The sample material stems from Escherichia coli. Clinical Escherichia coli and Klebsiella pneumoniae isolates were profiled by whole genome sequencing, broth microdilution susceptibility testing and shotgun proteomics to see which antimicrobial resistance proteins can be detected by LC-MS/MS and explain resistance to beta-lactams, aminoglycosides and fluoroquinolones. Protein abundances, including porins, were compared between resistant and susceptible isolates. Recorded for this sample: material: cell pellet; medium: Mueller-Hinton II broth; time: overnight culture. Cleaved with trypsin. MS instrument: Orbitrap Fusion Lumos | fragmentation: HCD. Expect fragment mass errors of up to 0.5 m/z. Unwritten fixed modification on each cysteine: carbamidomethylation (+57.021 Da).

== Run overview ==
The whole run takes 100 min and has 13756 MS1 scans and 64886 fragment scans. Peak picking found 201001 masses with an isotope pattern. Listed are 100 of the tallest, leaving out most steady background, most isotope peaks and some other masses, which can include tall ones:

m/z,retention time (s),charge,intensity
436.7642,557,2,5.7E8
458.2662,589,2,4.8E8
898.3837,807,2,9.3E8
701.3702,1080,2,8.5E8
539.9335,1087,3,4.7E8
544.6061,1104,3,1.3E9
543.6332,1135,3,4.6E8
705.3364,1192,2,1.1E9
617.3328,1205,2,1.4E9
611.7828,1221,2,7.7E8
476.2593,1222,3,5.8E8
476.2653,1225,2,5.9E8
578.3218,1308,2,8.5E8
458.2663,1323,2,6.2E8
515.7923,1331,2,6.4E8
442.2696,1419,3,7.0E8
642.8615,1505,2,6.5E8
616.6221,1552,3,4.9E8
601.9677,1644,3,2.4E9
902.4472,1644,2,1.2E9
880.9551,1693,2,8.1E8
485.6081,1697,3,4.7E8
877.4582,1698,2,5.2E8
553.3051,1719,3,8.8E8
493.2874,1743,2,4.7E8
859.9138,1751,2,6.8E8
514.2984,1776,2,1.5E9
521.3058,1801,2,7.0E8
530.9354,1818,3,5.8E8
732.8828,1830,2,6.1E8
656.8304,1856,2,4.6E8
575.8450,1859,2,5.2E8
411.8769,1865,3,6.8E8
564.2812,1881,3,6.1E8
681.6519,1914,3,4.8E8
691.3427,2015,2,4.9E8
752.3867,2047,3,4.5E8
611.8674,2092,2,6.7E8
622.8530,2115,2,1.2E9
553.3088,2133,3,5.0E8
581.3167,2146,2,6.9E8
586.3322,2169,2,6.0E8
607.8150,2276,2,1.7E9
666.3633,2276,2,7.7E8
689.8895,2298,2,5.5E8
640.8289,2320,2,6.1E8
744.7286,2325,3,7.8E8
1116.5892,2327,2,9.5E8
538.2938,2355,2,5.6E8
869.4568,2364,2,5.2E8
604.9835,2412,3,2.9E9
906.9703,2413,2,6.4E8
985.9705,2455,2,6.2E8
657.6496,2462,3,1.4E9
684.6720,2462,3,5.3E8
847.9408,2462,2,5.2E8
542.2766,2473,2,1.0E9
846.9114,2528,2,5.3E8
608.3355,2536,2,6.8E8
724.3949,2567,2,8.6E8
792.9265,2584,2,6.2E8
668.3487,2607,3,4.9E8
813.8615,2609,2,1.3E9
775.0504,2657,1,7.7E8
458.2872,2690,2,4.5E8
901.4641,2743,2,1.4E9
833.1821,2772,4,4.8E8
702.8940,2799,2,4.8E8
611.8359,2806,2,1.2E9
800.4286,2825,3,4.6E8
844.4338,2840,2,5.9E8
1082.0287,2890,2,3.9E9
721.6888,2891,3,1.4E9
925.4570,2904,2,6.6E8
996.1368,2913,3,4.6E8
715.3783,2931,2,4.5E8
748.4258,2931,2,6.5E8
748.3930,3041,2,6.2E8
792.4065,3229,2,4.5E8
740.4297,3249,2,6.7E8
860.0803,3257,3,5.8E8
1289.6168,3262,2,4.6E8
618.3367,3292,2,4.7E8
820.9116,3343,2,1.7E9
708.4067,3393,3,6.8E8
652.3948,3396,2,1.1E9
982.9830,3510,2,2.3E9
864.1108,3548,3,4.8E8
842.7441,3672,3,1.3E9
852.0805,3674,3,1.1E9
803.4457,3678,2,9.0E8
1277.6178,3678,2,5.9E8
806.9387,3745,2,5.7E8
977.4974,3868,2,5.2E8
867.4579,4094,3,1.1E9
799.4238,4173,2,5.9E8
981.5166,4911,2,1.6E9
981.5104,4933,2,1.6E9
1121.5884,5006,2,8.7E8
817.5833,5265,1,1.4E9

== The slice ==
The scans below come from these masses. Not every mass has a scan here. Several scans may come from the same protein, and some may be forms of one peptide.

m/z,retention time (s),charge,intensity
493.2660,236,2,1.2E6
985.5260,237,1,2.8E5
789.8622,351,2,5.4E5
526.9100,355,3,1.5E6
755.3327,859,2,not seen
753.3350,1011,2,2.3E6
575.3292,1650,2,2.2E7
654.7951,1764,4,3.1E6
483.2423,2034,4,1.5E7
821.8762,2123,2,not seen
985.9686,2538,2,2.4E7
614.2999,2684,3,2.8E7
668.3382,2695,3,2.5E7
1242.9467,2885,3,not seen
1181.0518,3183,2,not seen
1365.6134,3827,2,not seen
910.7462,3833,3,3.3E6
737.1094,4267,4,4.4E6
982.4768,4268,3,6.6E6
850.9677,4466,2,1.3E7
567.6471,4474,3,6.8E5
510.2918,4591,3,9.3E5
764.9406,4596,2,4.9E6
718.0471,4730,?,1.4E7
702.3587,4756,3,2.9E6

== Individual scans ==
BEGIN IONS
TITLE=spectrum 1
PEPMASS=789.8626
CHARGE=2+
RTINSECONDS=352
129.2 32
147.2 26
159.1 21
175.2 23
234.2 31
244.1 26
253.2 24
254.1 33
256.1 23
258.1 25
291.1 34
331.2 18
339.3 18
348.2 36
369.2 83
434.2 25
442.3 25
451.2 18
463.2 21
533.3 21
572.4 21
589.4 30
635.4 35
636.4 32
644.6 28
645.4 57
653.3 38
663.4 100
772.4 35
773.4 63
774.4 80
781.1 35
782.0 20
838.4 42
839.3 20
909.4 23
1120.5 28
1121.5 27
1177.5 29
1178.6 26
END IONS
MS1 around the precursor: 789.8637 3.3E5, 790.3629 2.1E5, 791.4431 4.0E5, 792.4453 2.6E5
What each peak is: y1 +K = 147.2 | y2 +S = 234.2 | y3 +N = 348.2 | y4 +D = 463.2 | y5 +W(+3.99) = 653.3 | y7 +GK = 838.4 | y8 +A = 909.4 | y10 +PN = 1120.5 | y11 +G = 1177.5 | y11^2 = 589.4 | b2 +AS = 159.1 | y1-18 = 129.2 | y3-17 = 331.2 | b3-18 = 256.1 | b5-17 = 442.3 | precursor-18^2 = 781.1 | y7+i = 839.3 | y11+i = 1178.6
Likeliest peptide: ASDQGPNAGKW(+3.99)DNSK, highly likely

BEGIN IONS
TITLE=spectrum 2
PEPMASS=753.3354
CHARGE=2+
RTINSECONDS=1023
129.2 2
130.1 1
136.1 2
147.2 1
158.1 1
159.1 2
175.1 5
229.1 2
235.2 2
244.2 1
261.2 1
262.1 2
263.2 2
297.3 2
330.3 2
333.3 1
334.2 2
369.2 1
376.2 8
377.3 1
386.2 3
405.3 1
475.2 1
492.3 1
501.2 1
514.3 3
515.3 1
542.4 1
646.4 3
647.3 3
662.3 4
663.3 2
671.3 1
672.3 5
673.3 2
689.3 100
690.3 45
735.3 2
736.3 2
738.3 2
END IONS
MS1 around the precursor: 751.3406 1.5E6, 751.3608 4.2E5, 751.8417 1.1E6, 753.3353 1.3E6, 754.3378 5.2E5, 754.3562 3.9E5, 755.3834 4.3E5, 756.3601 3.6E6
What each peak is: y1 +R = 175.1 | y5 or b7 = 689.3
Likeliest peptide: TDDTANAQQAEWR, less likely; or MMIFCSPYNWR via the M+1 peak, less likely
More than one peptide fits the precursor and some of the fragments.

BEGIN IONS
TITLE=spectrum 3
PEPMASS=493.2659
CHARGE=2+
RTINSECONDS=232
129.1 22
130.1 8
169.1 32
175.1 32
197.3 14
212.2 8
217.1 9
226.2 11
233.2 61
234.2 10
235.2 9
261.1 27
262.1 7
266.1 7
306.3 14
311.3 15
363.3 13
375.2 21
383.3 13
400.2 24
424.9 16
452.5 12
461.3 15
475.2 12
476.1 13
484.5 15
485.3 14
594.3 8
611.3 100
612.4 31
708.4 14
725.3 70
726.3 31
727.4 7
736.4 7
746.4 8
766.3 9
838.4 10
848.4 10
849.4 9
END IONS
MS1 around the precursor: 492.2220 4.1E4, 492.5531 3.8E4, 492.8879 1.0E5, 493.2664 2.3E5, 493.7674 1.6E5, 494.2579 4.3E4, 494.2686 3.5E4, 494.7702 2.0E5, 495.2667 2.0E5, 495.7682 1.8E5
What each peak is: y1 +R = 175.1 | y3 +PK = 400.2 | y5 +PN = 611.3 | y5^2 = 306.3 | y6 +N = 725.3 | y6^2 = 363.3 | y7 +I = 838.4 | b2 +M(+15.99)I = 261.1 | b3 +N = 375.2 | y3-17 = 383.3 | y5-17 = 594.3 | y6-17 = 708.4 | a2 = 233.2 | precursor-18^2 = 484.5 | y5+i = 612.4 | y6+i = 726.3
Likeliest peptide: M(+15.99)INPNPKR, almost certain

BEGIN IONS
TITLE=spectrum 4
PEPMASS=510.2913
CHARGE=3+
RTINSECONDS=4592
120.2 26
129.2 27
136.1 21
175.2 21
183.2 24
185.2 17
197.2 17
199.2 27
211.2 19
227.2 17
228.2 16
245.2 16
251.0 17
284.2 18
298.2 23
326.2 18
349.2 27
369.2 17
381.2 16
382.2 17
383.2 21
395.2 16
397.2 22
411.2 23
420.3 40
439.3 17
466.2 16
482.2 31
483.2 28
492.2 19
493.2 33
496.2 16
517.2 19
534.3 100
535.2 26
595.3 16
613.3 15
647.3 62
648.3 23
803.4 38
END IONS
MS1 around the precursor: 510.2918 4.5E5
What each peak is: y1 +R = 175.2 | y3 +SS = 349.2 | y4 +A = 420.3 | y5 +N = 534.3 | y6 +L = 647.3 | y8 +GV = 803.4 | b6 = 613.3 | y2-17 = 245.2 | y5-17 = 517.2 | b4-18 = 381.2 | b5-18 = 482.2 | b6-18 = 595.3 | b8-18^2 = 383.2 | a2 = 129.2 | y5+i = 535.2 | y6+i = 648.3
Likeliest peptide: VGLETLLGVLNASSR, highly likely

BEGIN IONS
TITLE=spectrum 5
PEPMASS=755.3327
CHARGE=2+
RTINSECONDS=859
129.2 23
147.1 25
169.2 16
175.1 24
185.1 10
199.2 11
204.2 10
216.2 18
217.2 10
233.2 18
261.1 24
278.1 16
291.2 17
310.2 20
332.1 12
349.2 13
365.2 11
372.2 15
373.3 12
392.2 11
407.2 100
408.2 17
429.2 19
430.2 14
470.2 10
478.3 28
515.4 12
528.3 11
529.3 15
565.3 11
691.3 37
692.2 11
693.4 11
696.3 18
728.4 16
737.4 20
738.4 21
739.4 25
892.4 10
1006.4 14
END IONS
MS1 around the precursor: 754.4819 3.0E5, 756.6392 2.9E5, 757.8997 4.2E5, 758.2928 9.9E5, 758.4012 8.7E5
What each peak is: y1 +R = 175.1 | y2 +W(+3.99) = 365.2 | y4 +AE = 565.3 | y7 +AQQ = 892.4 | y8 +N = 1006.4 | b3 +TDD = 332.1 | b2-18 = 199.2
Likeliest peptide: TDDTANAQQAEW(+3.99)R, about even

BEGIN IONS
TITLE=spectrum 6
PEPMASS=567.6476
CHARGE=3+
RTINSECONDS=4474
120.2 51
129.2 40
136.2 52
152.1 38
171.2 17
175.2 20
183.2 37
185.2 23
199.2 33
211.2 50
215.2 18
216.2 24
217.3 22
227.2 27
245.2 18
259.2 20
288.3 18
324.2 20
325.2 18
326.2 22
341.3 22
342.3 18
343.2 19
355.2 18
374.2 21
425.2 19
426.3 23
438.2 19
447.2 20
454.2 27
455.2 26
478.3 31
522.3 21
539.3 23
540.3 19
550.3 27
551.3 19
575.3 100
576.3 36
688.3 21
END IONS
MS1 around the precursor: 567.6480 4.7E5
What each peak is: y4 = 478.3 | y5 +P = 575.3 | y5^2 = 288.3 | y6 +L = 688.3 | b4 = 426.3 | b5 +L = 539.3 | y1-18 = 129.2 | b2 or y2-18 = 216.2 | b5-17 or y9-18^2 = 522.3 | imm. F = 120.2 | y5+i = 576.3
Likeliest peptide: TNPLLTPFELPPFSK, highly likely

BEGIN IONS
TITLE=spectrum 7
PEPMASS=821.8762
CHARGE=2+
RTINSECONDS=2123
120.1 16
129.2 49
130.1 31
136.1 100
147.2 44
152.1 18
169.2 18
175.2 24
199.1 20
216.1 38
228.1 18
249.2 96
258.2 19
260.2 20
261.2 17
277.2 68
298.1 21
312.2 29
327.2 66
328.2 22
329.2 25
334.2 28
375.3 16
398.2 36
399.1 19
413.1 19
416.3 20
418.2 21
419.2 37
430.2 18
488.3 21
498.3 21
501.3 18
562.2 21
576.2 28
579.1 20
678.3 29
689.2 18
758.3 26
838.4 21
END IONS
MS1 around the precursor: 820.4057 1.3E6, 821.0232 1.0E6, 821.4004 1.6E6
What each peak is: nothing assigned
Likeliest peptide: not identified

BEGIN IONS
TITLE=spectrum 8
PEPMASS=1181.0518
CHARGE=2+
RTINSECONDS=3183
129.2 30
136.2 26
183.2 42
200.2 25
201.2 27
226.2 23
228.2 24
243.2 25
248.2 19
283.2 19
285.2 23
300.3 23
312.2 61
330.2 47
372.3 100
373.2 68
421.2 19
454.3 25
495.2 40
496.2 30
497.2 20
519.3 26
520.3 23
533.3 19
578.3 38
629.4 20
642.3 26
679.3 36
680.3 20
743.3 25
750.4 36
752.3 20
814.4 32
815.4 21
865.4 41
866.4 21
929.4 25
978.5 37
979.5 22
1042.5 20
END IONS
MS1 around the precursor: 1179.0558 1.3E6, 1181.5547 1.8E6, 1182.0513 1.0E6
What each peak is: y2 +TK = 248.2 | y4 +GW(+3.99) = 495.2 | y5 +M(+15.99) = 642.3 | y6 +T = 743.3 | y7 +A = 814.4 | y8 +D = 929.4 | y9 +L = 1042.5 | b2 +LS = 201.2 | b3 +E = 330.2 | y3-17 = 421.2 | b3-18 = 312.2 | imm. Y = 136.2 | y7+i = 815.4
Likeliest peptide: LSELGNQYSNNVLDATM(+15.99)GW(+3.99)TK, about even

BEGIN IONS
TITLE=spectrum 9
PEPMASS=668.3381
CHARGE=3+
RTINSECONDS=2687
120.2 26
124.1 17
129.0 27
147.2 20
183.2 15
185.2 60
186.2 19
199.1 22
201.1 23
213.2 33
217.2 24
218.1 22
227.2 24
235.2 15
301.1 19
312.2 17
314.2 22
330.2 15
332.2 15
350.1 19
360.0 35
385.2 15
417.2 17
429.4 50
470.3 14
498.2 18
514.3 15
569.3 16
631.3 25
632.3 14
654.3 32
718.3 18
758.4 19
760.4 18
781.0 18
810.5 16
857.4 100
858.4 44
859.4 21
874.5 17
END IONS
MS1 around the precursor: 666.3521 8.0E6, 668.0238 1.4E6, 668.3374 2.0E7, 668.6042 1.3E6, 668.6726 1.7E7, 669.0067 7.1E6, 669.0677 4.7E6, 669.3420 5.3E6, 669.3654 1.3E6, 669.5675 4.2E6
What each peak is: y1 +K = 147.2 | y2 +A = 218.1 | y4 +AA = 360.0 | y7 +SAL = 631.3 | y8 +E = 760.4 | y9 +P = 857.4 | b2 +LV = 213.2 | b3 +T = 314.2 | b7 = 758.4 | y1-18 = 129.0 | y2-17 = 201.1 | a2 = 185.2 | y9^2 or b4 = 429.4 | y9+i = 858.4
Likeliest peptide: LVTDEAELAGM(+15.99)PESALAAAK, almost certain

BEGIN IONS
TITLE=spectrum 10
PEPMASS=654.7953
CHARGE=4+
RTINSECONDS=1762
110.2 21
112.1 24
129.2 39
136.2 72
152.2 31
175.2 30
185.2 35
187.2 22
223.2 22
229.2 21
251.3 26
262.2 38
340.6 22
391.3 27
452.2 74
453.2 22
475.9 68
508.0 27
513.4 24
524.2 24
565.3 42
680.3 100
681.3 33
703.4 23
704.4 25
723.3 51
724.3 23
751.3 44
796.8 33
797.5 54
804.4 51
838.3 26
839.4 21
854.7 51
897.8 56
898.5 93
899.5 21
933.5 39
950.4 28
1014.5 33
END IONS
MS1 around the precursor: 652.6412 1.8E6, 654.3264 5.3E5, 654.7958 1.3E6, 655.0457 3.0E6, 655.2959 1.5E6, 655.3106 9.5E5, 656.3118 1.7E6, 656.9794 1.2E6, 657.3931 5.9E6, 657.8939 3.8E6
What each peak is: y1 +R = 175.2 | y2 +S = 262.2 | y3 +E = 391.3 | y6 +GCD = 723.3 | y7 +N(+0.98) = 838.3 | y14^2 = 796.8 | y15^2 +D = 854.7 | y16^2 +S = 897.8 | y17^2 +A = 933.5 | b5 = 452.2 | b6 +L = 565.3 | b7 +D = 680.3 | b7^2 = 340.6 | b8 +A = 751.3 | b9-18 = 804.4 | b5+i = 453.2 | b7+i = 681.3 | y6+i = 724.3
Likeliest peptide: HGDAALDAASDSVRPLTTN(+0.98)GCDESR, highly likely

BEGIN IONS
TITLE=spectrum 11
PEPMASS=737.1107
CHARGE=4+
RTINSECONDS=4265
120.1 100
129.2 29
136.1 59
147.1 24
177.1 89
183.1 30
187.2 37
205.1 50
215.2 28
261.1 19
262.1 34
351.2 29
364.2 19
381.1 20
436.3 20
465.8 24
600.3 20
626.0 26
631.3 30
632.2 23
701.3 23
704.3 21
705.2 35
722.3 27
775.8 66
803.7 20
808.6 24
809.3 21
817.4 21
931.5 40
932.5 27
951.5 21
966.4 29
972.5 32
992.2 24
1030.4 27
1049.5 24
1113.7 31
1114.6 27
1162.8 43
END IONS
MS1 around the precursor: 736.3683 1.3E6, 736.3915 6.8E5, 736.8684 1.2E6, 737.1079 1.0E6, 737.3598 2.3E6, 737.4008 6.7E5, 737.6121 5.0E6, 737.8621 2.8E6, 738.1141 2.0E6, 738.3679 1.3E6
What each peak is: y1 +K = 147.1 | y8 = 931.5 | y9 +V = 1030.4 | y12^2 +STW(+3.99) = 705.2 | y20^2 = 1162.8 | y20^3 = 775.8 | b3 +EAY = 364.2 | b6 +EQT = 722.3 | y1-18 = 129.2 | b2-18 = 183.1 | b7-18 = 817.4 | imm. Y = 136.1 | y8+i = 932.5
Likeliest peptide: EAYEQTLPLLSEYSTW(+3.99)VGQHEGLYK, less likely

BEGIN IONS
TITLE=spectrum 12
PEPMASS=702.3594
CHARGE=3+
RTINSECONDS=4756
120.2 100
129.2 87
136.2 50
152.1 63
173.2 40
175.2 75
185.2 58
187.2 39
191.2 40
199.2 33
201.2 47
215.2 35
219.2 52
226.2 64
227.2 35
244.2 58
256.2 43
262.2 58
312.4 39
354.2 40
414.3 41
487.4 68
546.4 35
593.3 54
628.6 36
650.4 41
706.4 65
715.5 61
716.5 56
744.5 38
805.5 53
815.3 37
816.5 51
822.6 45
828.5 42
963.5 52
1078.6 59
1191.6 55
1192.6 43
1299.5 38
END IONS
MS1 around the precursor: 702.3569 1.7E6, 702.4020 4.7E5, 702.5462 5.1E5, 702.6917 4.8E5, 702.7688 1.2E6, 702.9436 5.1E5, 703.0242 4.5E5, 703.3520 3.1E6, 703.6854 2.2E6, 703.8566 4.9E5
What each peak is: y1 +R = 175.2 | y2^2 +K = 152.1 | y4 +LA = 487.4 | y4^2 = 244.2 | y7 +LTD = 816.5 | y8 +F = 963.5 | y9 +D = 1078.6 | y10 +L = 1191.6 | y14^2 = 822.6 | b2 +M(+15.99)A = 219.2 | b7 = 815.3 | imm. F = 120.2 | y10+i = 1192.6
Likeliest peptide: M(+15.99)AENPQQVLDFLTDLAKR, almost certain

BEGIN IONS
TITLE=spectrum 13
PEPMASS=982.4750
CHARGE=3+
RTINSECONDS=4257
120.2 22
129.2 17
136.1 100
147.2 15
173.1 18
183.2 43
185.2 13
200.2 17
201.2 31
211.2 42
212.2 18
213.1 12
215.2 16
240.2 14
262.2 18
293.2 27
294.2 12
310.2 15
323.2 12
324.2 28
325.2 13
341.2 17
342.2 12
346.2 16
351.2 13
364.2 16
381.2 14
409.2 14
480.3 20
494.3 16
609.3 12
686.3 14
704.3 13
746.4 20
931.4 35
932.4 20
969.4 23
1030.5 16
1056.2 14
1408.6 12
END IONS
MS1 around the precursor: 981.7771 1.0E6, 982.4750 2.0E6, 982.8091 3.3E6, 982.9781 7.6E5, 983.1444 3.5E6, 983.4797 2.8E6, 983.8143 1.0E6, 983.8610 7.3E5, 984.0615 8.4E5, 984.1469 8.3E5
What each peak is: y1 +K = 147.2 | y2 +Y = 310.2 | y4 +GL = 480.3 | y5 +E = 609.3 | y6 +H = 746.4 | y8 +GQ = 931.4 | y9 +V = 1030.5 | y18^2 = 1056.2 | b2 +EA = 201.2 | b3 +Y = 364.2 | y1-18 = 129.2 | y2-17 = 293.2 | b3-18 = 346.2 | b6-18 = 704.3 | a2 = 173.1 | y24^2 or y12 = 1408.6 | imm. Y = 136.1
Likeliest peptide: EAYEQTLPLLSEYSTW(+3.99)VGQHEGLYK, highly likely

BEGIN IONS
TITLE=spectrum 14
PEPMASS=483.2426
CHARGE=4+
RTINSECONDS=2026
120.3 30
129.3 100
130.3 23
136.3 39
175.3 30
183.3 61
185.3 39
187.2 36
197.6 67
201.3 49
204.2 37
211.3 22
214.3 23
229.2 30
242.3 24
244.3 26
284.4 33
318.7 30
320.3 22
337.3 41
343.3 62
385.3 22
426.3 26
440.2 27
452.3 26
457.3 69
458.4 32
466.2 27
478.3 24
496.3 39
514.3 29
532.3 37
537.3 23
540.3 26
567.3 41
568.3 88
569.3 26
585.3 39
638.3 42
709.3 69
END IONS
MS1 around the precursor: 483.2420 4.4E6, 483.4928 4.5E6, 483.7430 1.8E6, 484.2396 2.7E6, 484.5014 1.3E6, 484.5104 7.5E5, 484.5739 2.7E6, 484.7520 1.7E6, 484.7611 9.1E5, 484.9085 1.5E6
What each peak is: y2 +KG = 204.2 | y5 +YGI = 537.3 | y9^2 = 532.3 | b2 +GR = 214.3 | b3 +E = 343.3 | b4 +P = 440.2 | a5 = 540.3 | b5 or y10^2 = 568.3 | imm. Y = 136.3
Likeliest peptide: GREPQLDAM(+15.99)LEHYGIKG, almost certain

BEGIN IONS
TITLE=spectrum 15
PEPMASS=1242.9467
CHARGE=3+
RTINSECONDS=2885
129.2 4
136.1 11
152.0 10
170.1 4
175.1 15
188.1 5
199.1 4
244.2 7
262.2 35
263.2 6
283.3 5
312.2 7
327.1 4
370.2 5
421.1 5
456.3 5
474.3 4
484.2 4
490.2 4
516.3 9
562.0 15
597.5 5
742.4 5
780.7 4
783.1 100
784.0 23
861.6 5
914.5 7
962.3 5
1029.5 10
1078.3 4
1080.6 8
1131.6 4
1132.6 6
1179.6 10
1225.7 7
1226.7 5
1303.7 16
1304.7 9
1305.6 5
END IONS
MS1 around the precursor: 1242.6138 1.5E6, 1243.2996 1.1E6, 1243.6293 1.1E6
What each peak is: nothing assigned
Likeliest peptide: none found

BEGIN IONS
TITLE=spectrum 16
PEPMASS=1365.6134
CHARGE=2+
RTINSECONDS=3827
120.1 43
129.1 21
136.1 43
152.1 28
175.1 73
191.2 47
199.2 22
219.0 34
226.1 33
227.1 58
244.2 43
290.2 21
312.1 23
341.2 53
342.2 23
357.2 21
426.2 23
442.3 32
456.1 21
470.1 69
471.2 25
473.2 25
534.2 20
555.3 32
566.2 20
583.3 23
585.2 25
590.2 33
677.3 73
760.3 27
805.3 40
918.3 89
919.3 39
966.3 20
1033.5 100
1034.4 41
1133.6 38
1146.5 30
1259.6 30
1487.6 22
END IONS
What each peak is: y1 +R = 175.1 | y2 +D = 290.2 | y5 +GNE = 590.2 | y6 +S = 677.3 | y7 +Q = 805.3 | y8 +L = 918.3 | y9 +D = 1033.5 | y10 +I = 1146.5 | y11 +L = 1259.6 | b2 +AF = 219.0 | b8 = 966.3 | a2 = 191.2 | a5 = 566.2 | imm. F = 120.1 | imm. Y = 136.1 | y8+i = 919.3 | y9+i = 1034.4
Likeliest peptide: AFYDPENELTGSM(+15.99)LIDLQSGNEDR, highly likely

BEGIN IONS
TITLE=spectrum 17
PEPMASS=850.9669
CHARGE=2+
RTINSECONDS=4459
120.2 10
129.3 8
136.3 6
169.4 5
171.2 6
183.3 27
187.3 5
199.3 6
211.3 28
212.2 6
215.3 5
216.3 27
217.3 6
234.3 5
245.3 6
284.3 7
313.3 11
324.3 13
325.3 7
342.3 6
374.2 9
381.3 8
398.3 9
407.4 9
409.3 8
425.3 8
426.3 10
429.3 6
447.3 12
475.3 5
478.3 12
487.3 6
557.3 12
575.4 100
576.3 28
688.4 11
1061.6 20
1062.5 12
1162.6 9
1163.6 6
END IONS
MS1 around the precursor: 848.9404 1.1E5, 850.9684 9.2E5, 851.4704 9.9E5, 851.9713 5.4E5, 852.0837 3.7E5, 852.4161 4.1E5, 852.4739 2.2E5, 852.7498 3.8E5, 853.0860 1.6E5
Same neutral mass as scan 6, in a different charge state and at about the same time. The peaks in common include scan 6's b4, y4, y5 and y6.
What each peak is: y2 +SK = 234.3 | y3 +F = 381.3 | y4 +P = 478.3 | y5 +P = 575.4 | y6 +L = 688.4 | y9 +PFE = 1061.6 | y10 +T = 1162.6 | b2 +TN = 216.3 | b3 +P = 313.3 | b4 +L = 426.3 | y1-18 = 129.3 | y5-18 = 557.3 | b2-17 = 199.3 | a4 = 398.3 | b4-17 or y7^2 = 409.3 | imm. F = 120.2 | y5+i = 576.3 | y9+i = 1062.5 | y10+i = 1163.6
Likeliest peptide: TNPLLTPFELPPFSK, almost certain

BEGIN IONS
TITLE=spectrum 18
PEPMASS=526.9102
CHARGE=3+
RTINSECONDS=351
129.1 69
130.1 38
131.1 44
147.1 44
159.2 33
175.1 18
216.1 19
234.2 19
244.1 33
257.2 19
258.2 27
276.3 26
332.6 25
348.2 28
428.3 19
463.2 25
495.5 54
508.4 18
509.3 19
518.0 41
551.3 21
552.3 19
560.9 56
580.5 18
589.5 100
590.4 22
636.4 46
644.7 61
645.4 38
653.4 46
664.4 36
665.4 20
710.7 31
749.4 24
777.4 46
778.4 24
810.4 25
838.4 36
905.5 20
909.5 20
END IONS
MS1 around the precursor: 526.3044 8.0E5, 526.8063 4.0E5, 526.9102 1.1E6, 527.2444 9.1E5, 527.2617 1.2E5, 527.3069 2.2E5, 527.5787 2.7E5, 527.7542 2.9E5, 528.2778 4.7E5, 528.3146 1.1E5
Same neutral mass as scan 1, at another charge and at about the same time. Recurring here: scan 1's b2, y1, y2, y3, y4, y7, y8 and y11^2.
What each peak is: y1 +K = 147.1 | y2 +S = 234.2 | y3 +N = 348.2 | y4 +D = 463.2 | y7 +GKW(+3.99) = 838.4 | y8 +A = 909.5 | y10^2 +PN = 560.9 | y11^2 +G = 589.5 | y13^2 +DQ = 710.7 | b2 +AS = 159.2 | y1-18 = 129.1 | y2-18 = 216.1 | b13-18^2 = 664.4 | a2 = 131.1 | y5 or y12^2 = 653.4
Likeliest peptide: ASDQGPNAGKW(+3.99)DNSK, highly likely

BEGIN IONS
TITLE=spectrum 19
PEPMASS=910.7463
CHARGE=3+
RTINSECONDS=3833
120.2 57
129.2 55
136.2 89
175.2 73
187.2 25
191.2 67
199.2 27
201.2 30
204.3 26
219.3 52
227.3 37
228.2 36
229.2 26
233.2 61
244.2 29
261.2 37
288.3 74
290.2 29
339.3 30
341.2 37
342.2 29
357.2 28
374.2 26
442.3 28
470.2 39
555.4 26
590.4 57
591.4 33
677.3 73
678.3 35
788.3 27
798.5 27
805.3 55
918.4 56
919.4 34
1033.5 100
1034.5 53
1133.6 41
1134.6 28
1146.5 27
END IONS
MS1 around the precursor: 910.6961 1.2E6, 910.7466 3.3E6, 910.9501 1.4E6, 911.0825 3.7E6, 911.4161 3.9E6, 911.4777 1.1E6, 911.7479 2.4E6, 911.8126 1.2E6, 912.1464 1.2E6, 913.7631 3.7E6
The same neutral mass as scan 16, in a different charge state and at about the same time. Shared peaks include scan 16's y1, y2, y5, y6, y7, y8, y9 and y10.
What each peak is: y1 +R = 175.2 | y2 +D = 290.2 | y5 +GNE = 590.4 | y6 +S = 677.3 | y6^2 = 339.3 | y7 +Q = 805.3 | y8 +L = 918.4 | y9 +D = 1033.5 | y10 +I = 1146.5 | b2 +AF = 219.3 | y7-17 = 788.3 | b2-18 = 201.2 | a2 = 191.2 | imm. F = 120.2 | imm. Y = 136.2 | y6+i = 678.3 | y8+i = 919.4 | y9+i = 1034.5
Likeliest peptide: AFYDPENELTGSM(+15.99)LIDLQSGNEDR, highly likely

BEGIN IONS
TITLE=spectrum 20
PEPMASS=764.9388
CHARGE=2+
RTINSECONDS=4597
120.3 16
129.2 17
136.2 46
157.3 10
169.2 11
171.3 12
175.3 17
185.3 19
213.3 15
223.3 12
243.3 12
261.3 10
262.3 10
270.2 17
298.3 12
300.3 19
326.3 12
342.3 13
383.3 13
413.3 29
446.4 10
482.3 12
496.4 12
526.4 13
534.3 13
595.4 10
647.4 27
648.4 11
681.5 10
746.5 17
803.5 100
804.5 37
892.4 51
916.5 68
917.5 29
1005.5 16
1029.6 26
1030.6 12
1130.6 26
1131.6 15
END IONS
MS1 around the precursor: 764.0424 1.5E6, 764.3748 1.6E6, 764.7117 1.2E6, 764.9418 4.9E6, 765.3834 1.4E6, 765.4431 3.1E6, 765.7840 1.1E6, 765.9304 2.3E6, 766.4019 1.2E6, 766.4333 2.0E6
Same neutral mass as scan 4, at another charge and at about the same time. The peaks in common include that scan's y1, y5, y6 and y8.
What each peak is: y1 +R = 175.3 | y2 +S = 262.3 | y5 +NAS = 534.3 | y6 +L = 647.4 | y7 +V = 746.5 | y8 +G = 803.5 | y9 +L = 916.5 | y10 +L = 1029.6 | y11 +T = 1130.6 | b3 +VGL = 270.2 | b5-18 = 482.3 | b6-18 = 595.4 | a2 = 129.2 | y6+i = 648.4 | y8+i = 804.5 | y9+i = 917.5 | y10+i = 1030.6 | y11+i = 1131.6
Likeliest peptide: VGLETLLGVLNASSR, almost certain

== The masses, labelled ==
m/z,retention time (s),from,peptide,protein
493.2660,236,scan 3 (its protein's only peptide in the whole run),M(+15.99)INPNPKR,frdD (rests on one peptide)
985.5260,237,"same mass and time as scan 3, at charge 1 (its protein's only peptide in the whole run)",M(+15.99)INPNPKR,frdD (rests on one peptide)
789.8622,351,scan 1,ASDQGPNAGKW(+3.99)DNSK,prlC
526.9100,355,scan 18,ASDQGPNAGKW(+3.99)DNSK,prlC
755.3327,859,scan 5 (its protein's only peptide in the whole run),TDDTANAQQAEW(+3.99)R (only a guess),"metH, if the peptide is right (rests on one peptide)"
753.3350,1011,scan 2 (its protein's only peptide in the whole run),TDDTANAQQAEWR (only a guess),"metH, if the peptide is right (rests on one peptide)"
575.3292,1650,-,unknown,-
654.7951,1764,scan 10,HGDAALDAASDSVRPLTTN(+0.98)GCDESR,sixA
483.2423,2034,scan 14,GREPQLDAM(+15.99)LEHYGIKG,prlC
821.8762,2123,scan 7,unknown,-
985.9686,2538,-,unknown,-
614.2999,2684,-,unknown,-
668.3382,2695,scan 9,LVTDEAELAGM(+15.99)PESALAAAK,prlC
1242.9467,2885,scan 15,unknown,-
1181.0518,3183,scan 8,LSELGNQYSNNVLDATM(+15.99)GW(+3.99)TK (only a guess),"prlC, if the peptide is right"
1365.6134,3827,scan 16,AFYDPENELTGSM(+15.99)LIDLQSGNEDR,ycaO
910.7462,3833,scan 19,AFYDPENELTGSM(+15.99)LIDLQSGNEDR,ycaO
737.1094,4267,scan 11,EAYEQTLPLLSEYSTW(+3.99)VGQHEGLYK (only a guess),"prlC, if the peptide is right"
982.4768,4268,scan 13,EAYEQTLPLLSEYSTW(+3.99)VGQHEGLYK,prlC
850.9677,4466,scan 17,TNPLLTPFELPPFSK,prlC
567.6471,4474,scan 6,TNPLLTPFELPPFSK,prlC
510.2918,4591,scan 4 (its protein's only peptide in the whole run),VGLETLLGVLNASSR,hflD (rests on one peptide)
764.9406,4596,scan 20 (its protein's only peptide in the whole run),VGLETLLGVLNASSR,hflD (rests on one peptide)
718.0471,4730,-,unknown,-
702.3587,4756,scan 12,M(+15.99)AENPQQVLDFLTDLAKR,prlC

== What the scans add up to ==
- Scans 1, 6, 9, 12, 13, 14, 17 and 18: 6 peptides of Oligopeptidase A (prlC, P27298). These scans cover residues 2-16, 84-108, 180-199, 243-257, 287-304 and 664-680 of its 680 residues. Scans 8 and 11 may belong here too.